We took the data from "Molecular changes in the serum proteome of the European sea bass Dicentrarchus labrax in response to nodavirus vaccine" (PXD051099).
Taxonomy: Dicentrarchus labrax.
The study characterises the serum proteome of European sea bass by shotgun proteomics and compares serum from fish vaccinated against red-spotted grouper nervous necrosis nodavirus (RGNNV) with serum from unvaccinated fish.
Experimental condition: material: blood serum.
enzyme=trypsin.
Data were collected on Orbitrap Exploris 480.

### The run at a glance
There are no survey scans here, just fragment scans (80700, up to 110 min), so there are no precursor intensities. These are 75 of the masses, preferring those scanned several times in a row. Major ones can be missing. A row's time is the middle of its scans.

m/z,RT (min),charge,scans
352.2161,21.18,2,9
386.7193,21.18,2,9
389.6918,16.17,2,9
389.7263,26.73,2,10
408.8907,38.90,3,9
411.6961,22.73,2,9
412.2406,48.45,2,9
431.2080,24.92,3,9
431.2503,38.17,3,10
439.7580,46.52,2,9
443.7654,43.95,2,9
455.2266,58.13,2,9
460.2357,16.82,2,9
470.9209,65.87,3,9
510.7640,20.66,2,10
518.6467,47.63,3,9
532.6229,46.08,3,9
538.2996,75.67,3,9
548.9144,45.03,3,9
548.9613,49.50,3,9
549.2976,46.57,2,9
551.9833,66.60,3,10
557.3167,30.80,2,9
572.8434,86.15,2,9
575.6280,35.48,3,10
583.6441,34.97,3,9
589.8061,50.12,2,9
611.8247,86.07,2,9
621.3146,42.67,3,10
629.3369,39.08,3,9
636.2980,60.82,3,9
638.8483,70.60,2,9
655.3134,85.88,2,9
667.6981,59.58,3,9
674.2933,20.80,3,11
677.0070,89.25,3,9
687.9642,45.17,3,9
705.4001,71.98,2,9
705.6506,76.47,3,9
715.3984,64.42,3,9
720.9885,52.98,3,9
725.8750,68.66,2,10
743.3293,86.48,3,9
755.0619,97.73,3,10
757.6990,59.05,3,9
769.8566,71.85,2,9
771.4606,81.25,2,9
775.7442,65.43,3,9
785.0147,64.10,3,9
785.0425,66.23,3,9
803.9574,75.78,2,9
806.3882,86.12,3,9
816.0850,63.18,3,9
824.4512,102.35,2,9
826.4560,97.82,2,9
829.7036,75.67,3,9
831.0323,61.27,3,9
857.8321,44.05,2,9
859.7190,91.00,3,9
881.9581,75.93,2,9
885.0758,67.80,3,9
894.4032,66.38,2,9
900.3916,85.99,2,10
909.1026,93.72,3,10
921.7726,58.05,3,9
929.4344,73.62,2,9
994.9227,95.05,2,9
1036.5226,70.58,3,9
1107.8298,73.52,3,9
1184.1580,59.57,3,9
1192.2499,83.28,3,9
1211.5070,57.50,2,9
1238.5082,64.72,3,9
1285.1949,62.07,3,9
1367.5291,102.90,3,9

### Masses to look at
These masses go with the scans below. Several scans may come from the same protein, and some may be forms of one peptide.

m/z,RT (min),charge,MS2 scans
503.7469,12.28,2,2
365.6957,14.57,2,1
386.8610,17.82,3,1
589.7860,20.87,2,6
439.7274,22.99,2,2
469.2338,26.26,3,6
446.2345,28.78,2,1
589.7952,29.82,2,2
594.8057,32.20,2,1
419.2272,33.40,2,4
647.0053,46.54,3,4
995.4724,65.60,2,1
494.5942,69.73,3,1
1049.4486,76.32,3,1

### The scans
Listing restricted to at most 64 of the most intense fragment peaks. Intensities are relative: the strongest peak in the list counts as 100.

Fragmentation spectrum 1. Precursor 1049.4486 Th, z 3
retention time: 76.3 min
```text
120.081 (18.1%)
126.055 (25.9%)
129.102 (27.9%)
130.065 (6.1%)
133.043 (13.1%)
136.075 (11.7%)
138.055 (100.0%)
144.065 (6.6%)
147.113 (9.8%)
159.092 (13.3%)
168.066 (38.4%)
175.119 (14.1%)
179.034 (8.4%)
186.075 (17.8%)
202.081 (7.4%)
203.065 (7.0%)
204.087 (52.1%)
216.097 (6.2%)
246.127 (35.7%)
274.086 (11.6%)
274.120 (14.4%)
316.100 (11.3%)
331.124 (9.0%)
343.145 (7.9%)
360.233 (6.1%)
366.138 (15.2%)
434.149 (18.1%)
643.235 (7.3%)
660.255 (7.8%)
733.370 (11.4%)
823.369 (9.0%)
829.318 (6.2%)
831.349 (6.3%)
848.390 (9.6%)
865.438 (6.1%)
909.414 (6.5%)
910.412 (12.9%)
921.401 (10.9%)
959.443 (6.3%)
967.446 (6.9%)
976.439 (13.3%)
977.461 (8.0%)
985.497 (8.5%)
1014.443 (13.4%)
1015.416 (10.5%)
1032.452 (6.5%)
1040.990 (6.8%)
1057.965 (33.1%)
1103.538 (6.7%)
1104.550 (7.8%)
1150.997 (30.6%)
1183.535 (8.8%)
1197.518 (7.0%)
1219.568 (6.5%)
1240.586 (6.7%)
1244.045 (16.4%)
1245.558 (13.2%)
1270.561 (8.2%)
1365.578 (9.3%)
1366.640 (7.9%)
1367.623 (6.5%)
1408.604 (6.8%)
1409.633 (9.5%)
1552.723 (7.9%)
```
Rank 1: SDQSNQWWSSVC[Carbamidomethyl]EADFDKQDAEVVC[Carbamidomethyl]R, very high, 99%
Explained peaks:
mz,ion
120.081,Imm-F
133.043,Imm-C(cam)
159.092,Imm-W
175.119,y1
203.065,b2
331.124,b3
643.235,b6-NH3
660.255,b6
733.370,y6
829.318,b7-NH3
848.390,y7
921.401,y15^2
959.443,y8-NH3
976.439,y8
1014.443,y17^2
1057.965,y18^2
1104.550,y9
1150.997,y19^2
1219.568,y10
1244.045,y20^2
1366.640,y11
1408.604,y23^2
1552.723,y13

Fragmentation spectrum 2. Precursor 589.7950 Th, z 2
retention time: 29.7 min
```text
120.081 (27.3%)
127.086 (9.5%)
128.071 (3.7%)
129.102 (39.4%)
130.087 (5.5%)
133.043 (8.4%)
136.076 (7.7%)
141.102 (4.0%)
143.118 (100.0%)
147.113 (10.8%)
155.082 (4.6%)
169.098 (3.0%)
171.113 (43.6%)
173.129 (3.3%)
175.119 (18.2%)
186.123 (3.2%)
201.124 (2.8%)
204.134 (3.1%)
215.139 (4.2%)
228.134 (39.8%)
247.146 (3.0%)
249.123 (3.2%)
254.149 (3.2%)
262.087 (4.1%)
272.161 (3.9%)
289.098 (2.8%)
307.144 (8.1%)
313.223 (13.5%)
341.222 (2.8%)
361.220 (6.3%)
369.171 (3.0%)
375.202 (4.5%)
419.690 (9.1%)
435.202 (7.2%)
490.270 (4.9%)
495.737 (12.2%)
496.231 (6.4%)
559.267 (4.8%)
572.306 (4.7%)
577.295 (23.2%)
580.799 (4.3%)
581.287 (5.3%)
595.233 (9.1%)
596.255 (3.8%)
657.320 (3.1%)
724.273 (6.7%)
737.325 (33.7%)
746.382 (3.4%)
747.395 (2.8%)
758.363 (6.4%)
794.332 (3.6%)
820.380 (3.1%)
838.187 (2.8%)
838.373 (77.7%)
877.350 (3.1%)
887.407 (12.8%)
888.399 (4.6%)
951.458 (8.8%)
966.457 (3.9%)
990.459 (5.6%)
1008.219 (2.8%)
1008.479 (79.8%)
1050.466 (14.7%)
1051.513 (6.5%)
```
Rank 1: AVGLTC[Carbamidomethyl]SESVR, very high, 99%
Explained peaks:
mz,ion
133.043,Imm-C(cam)
143.118,a2
171.113,b2
175.119,y1
215.139,int LT
228.134,b3
254.149,int GLT-H2O
262.087,int TC[Carbamidomethyl]
272.161,int GLT
313.223,a4
341.222,b4
361.220,y3
419.690,y7^2
495.737,y9-H2O^2
496.231,y9-NH3^2
577.295,y5
581.287,prec-NH3^2
737.325,y6
838.373,y7
951.458,y8
990.459,y9-H2O
1008.479,y9

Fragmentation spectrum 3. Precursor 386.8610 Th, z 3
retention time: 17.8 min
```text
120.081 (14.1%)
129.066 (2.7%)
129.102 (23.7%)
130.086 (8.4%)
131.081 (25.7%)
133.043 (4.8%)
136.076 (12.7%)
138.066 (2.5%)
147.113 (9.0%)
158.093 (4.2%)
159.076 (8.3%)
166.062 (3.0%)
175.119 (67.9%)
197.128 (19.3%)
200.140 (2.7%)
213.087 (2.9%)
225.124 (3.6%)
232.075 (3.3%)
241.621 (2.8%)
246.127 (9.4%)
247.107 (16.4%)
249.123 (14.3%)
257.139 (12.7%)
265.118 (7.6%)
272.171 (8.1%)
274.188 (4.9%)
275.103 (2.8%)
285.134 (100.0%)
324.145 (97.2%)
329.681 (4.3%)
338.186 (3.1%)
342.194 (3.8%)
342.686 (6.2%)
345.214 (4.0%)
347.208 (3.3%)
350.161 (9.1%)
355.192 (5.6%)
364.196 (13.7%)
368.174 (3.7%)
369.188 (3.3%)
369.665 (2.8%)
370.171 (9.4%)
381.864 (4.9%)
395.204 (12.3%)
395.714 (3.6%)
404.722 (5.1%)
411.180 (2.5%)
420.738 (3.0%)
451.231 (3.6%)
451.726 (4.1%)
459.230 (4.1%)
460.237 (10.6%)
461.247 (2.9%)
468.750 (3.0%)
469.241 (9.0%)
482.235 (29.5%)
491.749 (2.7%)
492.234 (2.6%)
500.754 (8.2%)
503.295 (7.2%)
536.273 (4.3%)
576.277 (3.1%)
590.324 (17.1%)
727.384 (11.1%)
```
Rank 1: SAC[Carbamidomethyl]IHSGSALR, very high, 99%
Explained peaks:
mz,ion
131.081,a2
133.043,Imm-C(cam)
158.093,y1-NH3
159.076,b2
175.119,y1
355.192,y7-H2O^2
364.196,y7^2
395.204,int IHSG
411.180,int C[Carbamidomethyl]IH
420.738,y8^2
491.749,y9-H2O^2
500.754,y9^2
503.295,y5
536.273,y10^2
590.324,y6
727.384,y7

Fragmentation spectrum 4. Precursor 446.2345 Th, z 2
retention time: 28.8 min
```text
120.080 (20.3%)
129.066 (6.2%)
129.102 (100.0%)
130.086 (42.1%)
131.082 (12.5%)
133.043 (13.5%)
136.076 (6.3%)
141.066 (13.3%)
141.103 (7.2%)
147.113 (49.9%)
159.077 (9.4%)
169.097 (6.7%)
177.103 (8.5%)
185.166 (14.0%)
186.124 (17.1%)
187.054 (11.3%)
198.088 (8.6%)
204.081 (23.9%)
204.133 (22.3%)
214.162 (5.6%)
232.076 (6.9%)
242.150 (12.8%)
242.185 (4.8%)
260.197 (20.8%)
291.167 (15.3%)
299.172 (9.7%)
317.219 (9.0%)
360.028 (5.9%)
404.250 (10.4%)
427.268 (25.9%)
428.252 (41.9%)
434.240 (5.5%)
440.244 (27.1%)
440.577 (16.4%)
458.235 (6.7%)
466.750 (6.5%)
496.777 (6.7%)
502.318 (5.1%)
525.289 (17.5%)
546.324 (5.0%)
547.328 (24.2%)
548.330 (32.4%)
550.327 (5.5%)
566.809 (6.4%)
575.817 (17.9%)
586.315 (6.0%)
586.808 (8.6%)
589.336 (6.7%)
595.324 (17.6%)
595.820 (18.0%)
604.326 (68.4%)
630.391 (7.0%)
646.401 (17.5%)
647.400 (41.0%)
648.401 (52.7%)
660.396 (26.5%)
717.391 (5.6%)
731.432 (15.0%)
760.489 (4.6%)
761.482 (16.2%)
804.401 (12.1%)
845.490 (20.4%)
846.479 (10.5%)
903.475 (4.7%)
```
Rank 1: C[Carbamidomethyl]AGTLELK, very high, 98%
Explained peaks:
mz,ion
129.102,y1-H2O
130.086,y1-NH3
133.043,a1
147.113,y1
204.081,a2
232.076,b2
242.185,y2-H2O
260.197,y2
502.318,y4
660.396,y6
731.432,y7

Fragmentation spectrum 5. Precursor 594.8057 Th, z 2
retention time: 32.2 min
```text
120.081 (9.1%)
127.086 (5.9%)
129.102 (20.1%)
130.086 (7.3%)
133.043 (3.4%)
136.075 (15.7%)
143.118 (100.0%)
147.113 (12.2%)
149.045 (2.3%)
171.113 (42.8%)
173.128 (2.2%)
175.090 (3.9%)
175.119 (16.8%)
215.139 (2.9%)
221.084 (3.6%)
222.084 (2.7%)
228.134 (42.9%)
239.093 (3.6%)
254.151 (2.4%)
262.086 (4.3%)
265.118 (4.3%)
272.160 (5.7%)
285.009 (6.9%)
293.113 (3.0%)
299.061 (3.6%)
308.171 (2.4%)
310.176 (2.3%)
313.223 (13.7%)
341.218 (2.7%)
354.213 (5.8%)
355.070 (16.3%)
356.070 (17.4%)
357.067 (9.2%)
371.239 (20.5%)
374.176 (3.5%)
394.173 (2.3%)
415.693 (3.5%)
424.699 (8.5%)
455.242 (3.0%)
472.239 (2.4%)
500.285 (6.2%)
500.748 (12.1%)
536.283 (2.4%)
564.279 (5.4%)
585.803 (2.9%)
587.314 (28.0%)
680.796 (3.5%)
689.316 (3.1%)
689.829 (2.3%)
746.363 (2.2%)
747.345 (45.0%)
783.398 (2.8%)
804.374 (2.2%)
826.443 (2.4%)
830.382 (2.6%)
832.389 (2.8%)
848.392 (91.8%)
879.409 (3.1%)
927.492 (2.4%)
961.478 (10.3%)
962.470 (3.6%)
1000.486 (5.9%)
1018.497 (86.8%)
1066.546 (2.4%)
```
Rank 1: AVGLTC[Carbamidomethyl]SEPVR, very high, 99%
Explained peaks:
mz,ion
133.043,Imm-C(cam)
143.118,a2
171.113,b2
175.119,y1
215.139,int LT
228.134,b3
254.151,int GLT-H2O
262.086,int TC[Carbamidomethyl]
272.160,int GLT
313.223,a4
341.218,b4
354.213,y3-NH3
371.239,y3
374.176,y6^2
415.693,y7-H2O^2
424.699,y7^2
472.239,y8-H2O^2
500.285,y4
500.748,y9-H2O^2
585.803,prec-H2O^2
587.314,y5
747.345,y6
830.382,y7-H2O
848.392,y7
961.478,y8
1000.486,y9-H2O
1018.497,y9

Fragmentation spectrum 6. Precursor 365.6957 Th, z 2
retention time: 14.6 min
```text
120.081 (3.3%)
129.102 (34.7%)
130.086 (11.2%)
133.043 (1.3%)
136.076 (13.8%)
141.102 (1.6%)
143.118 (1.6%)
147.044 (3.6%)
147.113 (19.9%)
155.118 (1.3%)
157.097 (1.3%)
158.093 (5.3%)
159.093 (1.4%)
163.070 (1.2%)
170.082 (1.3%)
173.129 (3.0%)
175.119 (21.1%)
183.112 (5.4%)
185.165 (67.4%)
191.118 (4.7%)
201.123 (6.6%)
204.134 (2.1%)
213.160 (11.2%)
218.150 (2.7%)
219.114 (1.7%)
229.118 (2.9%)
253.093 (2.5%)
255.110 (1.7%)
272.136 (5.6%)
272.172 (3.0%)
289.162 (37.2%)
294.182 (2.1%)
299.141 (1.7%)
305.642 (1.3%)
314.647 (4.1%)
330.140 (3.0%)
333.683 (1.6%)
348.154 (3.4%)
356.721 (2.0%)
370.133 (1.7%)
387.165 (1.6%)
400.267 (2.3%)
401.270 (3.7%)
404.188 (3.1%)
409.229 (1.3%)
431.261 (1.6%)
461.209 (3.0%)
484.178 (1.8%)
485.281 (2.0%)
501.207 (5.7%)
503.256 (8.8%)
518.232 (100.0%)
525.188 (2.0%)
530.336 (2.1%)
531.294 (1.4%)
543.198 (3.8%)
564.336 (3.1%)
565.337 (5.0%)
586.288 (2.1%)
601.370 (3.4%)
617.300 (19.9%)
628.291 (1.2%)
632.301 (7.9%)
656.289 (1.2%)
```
Rank 1: LVGGDNR, very high, 99%
Explained peaks:
mz,ion
129.102,int VG-CO
157.097,int VG
158.093,y1-NH3
175.119,y1
185.165,a2
213.160,b2
272.136,y2-NH3
289.162,y2
387.165,y3-NH3
404.188,y3
461.209,y4
501.207,y5-NH3
518.232,y5
617.300,y6

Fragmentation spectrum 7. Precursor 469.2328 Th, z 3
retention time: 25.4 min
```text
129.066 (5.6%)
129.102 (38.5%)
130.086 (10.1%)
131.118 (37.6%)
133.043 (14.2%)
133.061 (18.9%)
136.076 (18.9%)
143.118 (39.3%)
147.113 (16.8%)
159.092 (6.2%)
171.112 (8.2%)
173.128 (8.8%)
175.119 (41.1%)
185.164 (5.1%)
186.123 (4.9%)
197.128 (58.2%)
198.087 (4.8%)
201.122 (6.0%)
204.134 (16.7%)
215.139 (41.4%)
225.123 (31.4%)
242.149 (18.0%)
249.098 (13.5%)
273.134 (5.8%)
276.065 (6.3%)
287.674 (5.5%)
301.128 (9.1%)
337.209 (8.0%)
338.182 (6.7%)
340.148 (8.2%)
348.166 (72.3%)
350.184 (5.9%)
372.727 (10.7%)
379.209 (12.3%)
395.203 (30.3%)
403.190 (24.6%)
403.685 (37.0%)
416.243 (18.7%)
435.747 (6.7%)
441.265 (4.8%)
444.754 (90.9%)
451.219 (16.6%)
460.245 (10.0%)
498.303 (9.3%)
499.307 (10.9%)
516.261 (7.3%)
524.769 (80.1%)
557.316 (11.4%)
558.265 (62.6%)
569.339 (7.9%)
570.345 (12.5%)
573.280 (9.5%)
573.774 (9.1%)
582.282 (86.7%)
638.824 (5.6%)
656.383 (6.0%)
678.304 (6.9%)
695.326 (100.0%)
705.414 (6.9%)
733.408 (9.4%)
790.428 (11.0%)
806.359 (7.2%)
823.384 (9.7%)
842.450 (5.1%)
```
Rank 1: ELDC[Carbamidomethyl]GSAVSVGRR, very high, 99%
Explained peaks:
mz,ion
133.043,Imm-C(cam)
175.119,y1
215.139,a2
225.123,b2-H2O
287.674,y5^2
337.209,y6^2
340.148,b3-H2O
350.184,y10^3
372.727,y7^2
416.243,y8^2
435.747,y9-H2O^2
444.754,y9^2
516.261,y10-NH3^2
524.769,y10^2
557.316,y5-NH3
573.280,y11-H2O^2
573.774,y11-NH3^2
582.282,y11^2
638.824,y12^2
656.383,y6-NH3

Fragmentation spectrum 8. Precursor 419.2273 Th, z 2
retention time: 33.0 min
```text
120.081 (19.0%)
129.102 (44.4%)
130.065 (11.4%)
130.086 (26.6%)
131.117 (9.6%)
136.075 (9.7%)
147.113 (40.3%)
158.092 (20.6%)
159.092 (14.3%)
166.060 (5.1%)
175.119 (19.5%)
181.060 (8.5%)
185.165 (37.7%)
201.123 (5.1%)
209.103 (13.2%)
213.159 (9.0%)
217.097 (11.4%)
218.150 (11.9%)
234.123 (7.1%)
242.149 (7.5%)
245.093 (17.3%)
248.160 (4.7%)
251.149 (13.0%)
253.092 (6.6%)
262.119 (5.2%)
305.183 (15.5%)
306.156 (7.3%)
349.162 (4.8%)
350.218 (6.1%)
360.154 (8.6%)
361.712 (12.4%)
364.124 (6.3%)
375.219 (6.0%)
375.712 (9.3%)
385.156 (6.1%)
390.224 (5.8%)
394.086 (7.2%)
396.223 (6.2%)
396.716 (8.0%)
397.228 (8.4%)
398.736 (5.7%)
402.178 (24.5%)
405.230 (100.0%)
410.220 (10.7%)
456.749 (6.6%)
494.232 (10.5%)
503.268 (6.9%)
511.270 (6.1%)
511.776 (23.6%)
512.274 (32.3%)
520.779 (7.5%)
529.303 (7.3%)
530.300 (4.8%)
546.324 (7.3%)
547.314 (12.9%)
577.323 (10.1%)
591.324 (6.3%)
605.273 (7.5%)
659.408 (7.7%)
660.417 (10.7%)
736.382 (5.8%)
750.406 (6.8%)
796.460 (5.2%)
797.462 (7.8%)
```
Rank 1: no reliable match

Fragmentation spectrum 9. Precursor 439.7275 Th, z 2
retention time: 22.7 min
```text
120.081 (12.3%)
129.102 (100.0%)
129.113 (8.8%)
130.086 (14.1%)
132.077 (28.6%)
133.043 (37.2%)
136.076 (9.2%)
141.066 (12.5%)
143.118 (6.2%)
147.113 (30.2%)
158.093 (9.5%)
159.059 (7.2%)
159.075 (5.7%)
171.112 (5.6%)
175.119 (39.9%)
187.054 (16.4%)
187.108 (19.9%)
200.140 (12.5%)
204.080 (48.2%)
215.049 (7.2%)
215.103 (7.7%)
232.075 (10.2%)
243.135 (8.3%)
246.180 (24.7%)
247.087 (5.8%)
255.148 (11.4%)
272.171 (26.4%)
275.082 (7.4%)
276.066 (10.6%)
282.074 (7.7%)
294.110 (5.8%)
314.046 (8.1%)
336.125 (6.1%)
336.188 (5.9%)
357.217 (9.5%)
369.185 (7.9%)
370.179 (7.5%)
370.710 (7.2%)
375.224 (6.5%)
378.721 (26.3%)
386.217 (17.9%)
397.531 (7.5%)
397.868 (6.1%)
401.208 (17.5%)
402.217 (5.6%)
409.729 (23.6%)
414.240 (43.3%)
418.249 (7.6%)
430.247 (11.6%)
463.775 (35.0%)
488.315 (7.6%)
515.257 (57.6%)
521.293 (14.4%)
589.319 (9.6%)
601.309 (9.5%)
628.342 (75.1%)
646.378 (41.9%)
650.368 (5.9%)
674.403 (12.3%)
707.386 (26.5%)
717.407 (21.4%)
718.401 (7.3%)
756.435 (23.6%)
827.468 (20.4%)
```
Rank 1: C[Carbamidomethyl]AGTLEVK as its M+1 isotope, very high, 99%
Explained peaks:
mz,ion
129.102,y1-H2O
130.086,y1-NH3
133.043,a1
147.113,y1
204.080,a2
232.075,b2
246.180,y2
357.217,y3-H2O
375.224,y3
646.378,y6
717.407,y7

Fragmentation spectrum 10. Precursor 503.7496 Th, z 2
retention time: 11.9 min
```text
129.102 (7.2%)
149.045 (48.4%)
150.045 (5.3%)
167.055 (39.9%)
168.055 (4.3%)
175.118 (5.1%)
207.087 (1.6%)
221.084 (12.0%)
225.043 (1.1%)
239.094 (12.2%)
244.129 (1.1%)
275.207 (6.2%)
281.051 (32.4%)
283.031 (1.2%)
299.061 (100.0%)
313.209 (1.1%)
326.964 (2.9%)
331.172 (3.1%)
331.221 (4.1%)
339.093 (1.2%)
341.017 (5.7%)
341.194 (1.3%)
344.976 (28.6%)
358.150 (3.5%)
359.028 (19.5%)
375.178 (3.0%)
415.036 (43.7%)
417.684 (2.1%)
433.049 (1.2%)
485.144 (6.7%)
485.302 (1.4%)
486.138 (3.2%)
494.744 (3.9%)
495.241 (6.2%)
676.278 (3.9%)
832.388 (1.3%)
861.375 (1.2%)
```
Rank 1: KEESSDRR, high, 90%
Explained peaks:
mz,ion
175.118,y1
313.209,y2-H2O
331.221,y2
375.178,y6^2
494.744,prec-H2O^2
495.241,prec-NH3^2
676.278,b6
832.388,b7
861.375,y7-NH3

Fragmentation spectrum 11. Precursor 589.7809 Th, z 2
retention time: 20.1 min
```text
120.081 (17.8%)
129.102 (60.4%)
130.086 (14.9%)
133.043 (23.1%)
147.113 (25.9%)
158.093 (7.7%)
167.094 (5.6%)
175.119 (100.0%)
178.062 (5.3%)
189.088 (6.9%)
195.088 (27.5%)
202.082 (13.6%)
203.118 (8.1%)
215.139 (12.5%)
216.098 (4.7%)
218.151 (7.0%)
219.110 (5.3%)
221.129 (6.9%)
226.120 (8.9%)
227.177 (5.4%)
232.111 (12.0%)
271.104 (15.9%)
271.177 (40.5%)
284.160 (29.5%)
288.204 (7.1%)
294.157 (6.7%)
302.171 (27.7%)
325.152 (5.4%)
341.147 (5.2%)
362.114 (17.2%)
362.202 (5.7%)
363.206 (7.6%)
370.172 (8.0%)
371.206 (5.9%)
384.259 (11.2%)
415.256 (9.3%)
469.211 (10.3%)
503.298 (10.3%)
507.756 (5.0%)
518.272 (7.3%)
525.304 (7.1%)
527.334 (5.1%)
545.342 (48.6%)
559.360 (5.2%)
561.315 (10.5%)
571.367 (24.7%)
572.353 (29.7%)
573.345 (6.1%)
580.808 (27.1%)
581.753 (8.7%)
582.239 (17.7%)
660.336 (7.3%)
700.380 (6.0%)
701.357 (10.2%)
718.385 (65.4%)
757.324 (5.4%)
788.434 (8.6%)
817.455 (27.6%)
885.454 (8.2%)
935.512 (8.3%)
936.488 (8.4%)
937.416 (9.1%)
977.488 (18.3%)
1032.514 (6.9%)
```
Rank 1: SNC[Carbamidomethyl]VQSGSALR, very high, 99%
Explained peaks:
mz,ion
133.043,Imm-C(cam)
158.093,y1-NH3
175.119,y1
202.082,b2
216.098,int GSA
271.177,y2-NH3
288.204,y2
362.114,b3
503.298,y5
700.380,y7-H2O
701.357,y7-NH3
718.385,y7
817.455,y8
977.488,y9

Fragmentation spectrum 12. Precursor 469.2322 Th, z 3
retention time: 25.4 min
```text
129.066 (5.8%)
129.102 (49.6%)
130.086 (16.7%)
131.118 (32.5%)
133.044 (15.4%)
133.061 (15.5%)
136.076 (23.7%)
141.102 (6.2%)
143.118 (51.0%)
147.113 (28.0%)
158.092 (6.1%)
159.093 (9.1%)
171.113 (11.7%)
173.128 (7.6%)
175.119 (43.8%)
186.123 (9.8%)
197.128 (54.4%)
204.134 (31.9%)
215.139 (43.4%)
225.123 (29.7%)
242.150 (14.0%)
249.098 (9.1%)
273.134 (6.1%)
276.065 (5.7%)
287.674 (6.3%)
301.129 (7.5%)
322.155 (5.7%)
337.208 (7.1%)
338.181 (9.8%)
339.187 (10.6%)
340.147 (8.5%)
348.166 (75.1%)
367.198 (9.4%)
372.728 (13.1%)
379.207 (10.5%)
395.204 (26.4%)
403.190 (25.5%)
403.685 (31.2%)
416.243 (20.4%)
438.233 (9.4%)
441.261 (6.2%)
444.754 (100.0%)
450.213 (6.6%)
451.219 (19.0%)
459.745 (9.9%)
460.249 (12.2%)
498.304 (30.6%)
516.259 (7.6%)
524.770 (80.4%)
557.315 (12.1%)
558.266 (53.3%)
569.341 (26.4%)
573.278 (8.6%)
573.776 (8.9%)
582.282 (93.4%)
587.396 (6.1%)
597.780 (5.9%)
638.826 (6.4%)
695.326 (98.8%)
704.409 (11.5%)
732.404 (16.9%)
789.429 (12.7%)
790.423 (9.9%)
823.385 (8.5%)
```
Same precursor as scan 7 and at about the same time. The peaks in common include that scan's y5^2, y6^2, y7^2, y8^2, y9^2, y10^2, y11^2 and y12^2.
Rank 1: ELDC[Carbamidomethyl]GSAVSVGRR, very high, 99%
Explained peaks:
mz,ion
133.044,Imm-C(cam)
158.092,y1-NH3
175.119,y1
215.139,a2
225.123,b2-H2O
287.674,y5^2
337.208,y6^2
340.147,b3-H2O
372.728,y7^2
416.243,y8^2
444.754,y9^2
516.259,y10-NH3^2
524.770,y10^2
557.315,y5-NH3
573.278,y11-H2O^2
573.776,y11-H2O^2 isotope
582.282,y11^2
638.826,y12^2

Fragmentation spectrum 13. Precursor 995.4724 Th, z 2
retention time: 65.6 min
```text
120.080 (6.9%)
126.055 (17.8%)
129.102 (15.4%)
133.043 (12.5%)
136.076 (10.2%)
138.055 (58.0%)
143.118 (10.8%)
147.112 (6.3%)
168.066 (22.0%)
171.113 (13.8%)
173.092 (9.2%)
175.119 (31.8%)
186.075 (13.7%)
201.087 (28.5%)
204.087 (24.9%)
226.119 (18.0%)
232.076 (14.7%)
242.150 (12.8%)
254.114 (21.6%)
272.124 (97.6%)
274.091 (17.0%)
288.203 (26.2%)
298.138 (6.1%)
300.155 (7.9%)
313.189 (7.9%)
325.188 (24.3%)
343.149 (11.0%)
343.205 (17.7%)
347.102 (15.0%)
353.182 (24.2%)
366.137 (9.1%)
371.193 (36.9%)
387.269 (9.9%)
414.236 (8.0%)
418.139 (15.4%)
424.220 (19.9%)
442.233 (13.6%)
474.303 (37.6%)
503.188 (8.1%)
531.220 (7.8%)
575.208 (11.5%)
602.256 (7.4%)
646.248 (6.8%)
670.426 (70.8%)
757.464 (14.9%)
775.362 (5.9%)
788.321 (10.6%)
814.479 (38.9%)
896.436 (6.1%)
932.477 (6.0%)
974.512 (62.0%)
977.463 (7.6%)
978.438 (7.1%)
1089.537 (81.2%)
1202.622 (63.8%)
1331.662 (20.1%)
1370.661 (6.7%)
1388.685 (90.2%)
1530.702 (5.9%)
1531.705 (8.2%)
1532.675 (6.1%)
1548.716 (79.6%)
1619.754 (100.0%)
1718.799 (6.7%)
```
Rank 1: EAAVAC[Carbamidomethyl]GELDC[Carbamidomethyl]GSPVSVLR, very high, 99%
Explained peaks:
mz,ion
133.043,Imm-C(cam)
143.118,int AV-CO
171.113,int AV
173.092,a2
175.119,y1
201.087,b2
232.076,int AC[Carbamidomethyl]
242.150,int AAV
254.114,b3-H2O
272.124,b3
288.203,y2
300.155,int GEL
313.189,int AAVA
347.102,int C[Carbamidomethyl]GE
353.182,b4-H2O
371.193,b4
387.269,y3
414.236,a5
418.139,int AC[Carbamidomethyl]GE
424.220,b5-H2O
442.233,b5
474.303,y4
602.256,b6
670.426,y6
757.464,y7
788.321,b8
814.479,y8
974.512,y9
1089.537,y10
1202.622,y11
1331.662,y12
1388.685,y13
1530.702,y14-H2O
1531.705,y14-H2O isotope
1548.716,y14
1619.754,y15

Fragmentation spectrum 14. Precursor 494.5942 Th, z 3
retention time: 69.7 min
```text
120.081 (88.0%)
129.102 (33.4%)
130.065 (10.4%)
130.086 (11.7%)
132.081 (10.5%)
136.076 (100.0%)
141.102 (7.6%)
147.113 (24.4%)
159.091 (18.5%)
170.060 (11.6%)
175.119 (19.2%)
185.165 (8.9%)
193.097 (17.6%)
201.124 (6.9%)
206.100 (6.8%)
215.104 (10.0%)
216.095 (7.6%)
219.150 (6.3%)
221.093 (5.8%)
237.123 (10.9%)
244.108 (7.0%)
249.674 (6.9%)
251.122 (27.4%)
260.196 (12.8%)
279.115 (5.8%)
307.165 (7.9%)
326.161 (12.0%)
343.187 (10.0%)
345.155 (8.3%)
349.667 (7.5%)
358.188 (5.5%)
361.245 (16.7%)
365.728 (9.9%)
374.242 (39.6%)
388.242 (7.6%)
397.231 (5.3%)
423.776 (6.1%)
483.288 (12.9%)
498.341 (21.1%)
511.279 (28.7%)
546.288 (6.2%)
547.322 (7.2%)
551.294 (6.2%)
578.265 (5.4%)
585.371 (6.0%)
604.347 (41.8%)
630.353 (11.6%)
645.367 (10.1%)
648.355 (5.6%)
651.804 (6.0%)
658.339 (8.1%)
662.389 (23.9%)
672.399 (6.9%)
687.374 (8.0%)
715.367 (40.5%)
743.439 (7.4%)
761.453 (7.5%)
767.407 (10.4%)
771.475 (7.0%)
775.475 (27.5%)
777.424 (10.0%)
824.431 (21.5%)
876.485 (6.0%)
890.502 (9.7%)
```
Rank 1: WRPAFGYGWTLK, very high, 99%
Explained peaks:
mz,ion
120.081,Imm-F
129.102,y1-H2O
130.086,y1-NH3
136.076,Imm-Y
147.113,y1
159.091,Imm-W
193.097,int GY-CO
221.093,int GY
244.108,int GW
260.196,y2
326.161,b2-NH3
343.187,b2
345.155,int GWT
358.188,b6^2
361.245,y3
511.279,b4
547.322,y4
604.347,y5
630.353,a5
648.355,y11^2
658.339,b5
687.374,a6
715.367,b6
767.407,y6
824.431,y7

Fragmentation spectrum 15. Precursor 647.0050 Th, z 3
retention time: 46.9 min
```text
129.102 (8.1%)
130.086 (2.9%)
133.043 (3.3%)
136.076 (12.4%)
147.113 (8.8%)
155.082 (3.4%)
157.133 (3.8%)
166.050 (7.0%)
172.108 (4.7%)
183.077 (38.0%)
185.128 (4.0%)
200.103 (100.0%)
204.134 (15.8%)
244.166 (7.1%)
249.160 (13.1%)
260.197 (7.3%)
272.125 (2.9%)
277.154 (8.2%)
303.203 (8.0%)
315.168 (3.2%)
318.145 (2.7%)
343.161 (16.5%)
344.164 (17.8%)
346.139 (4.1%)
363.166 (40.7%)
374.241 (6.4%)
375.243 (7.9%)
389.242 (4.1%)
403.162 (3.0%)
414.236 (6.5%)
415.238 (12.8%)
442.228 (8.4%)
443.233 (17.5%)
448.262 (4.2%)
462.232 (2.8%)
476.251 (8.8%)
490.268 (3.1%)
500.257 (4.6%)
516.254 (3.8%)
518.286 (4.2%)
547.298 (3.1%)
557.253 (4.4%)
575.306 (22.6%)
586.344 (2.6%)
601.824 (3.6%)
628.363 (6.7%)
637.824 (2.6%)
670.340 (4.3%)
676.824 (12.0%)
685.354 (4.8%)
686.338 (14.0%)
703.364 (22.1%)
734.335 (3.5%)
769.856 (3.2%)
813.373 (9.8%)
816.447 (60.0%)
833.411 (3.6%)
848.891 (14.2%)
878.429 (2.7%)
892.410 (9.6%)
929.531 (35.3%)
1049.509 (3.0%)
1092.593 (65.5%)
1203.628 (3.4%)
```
Rank 1: not identified
Several fragments fit a peptide of similar m/z: AQYIIQGEELK [z=2] - y1 147.113, b2 200.103, y2 260.197, b3 363.166, y3 389.242, b4 476.251, y5 575.306, y6 703.364, y7 816.447, y8 929.531, y9 1092.593

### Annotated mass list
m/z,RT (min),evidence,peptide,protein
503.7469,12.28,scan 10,KEESSDRR,SRCR domain-containing protein (A0A8C4DVX8)
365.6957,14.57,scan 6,LVGGDNR,SRCR domain-containing protein (A0A8C4DVX8)
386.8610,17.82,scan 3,SAC[Carbamidomethyl]IHSGSALR,SRCR domain-containing protein (A0A8C4DVX8)
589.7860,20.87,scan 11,SNC[Carbamidomethyl]VQSGSALR,SRCR domain-containing protein (A0A8C4DVX8)
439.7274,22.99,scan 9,C[Carbamidomethyl]AGTLEVK as its M+1 isotope,SRCR domain-containing protein (A0A8C4DVX8)
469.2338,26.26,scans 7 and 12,ELDC[Carbamidomethyl]GSAVSVGRR,SRCR domain-containing protein (A0A8C4DVX8)
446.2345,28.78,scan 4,C[Carbamidomethyl]AGTLELK,SRCR domain-containing protein (A0A8C4DVX8)
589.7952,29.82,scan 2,AVGLTC[Carbamidomethyl]SESVR,SRCR domain-containing protein (A0A8C4DVX8)
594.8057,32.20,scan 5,AVGLTC[Carbamidomethyl]SEPVR,SRCR domain-containing protein (A0A8C4DVX8)
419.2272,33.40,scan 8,unlabelled,-
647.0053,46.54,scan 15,unlabelled,-
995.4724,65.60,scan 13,EAAVAC[Carbamidomethyl]GELDC[Carbamidomethyl]GSPVSVLR,SRCR domain-containing protein (A0A8C4DVX8)
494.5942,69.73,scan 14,WRPAFGYGWTLK,SRCR domain-containing protein (A0A8C4DVX8)
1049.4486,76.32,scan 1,SDQSNQWWSSVC[Carbamidomethyl]EADFDKQDAEVVC[Carbamidomethyl]R,SRCR domain-containing protein (A0A8C4DVX8)

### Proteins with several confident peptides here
- Scans 1, 2, 3, 4, 5, 6, 7, 9, 10, 11, 12, 13 and 14: 12 peptides of SRCR domain-containing protein (A0A8C4DVX8). These scans cover residues 155-180, 199-225, 231-241, 278-303, 357-367, 375-382, 386-397, 405-417 and 430-440 of its 505 residues.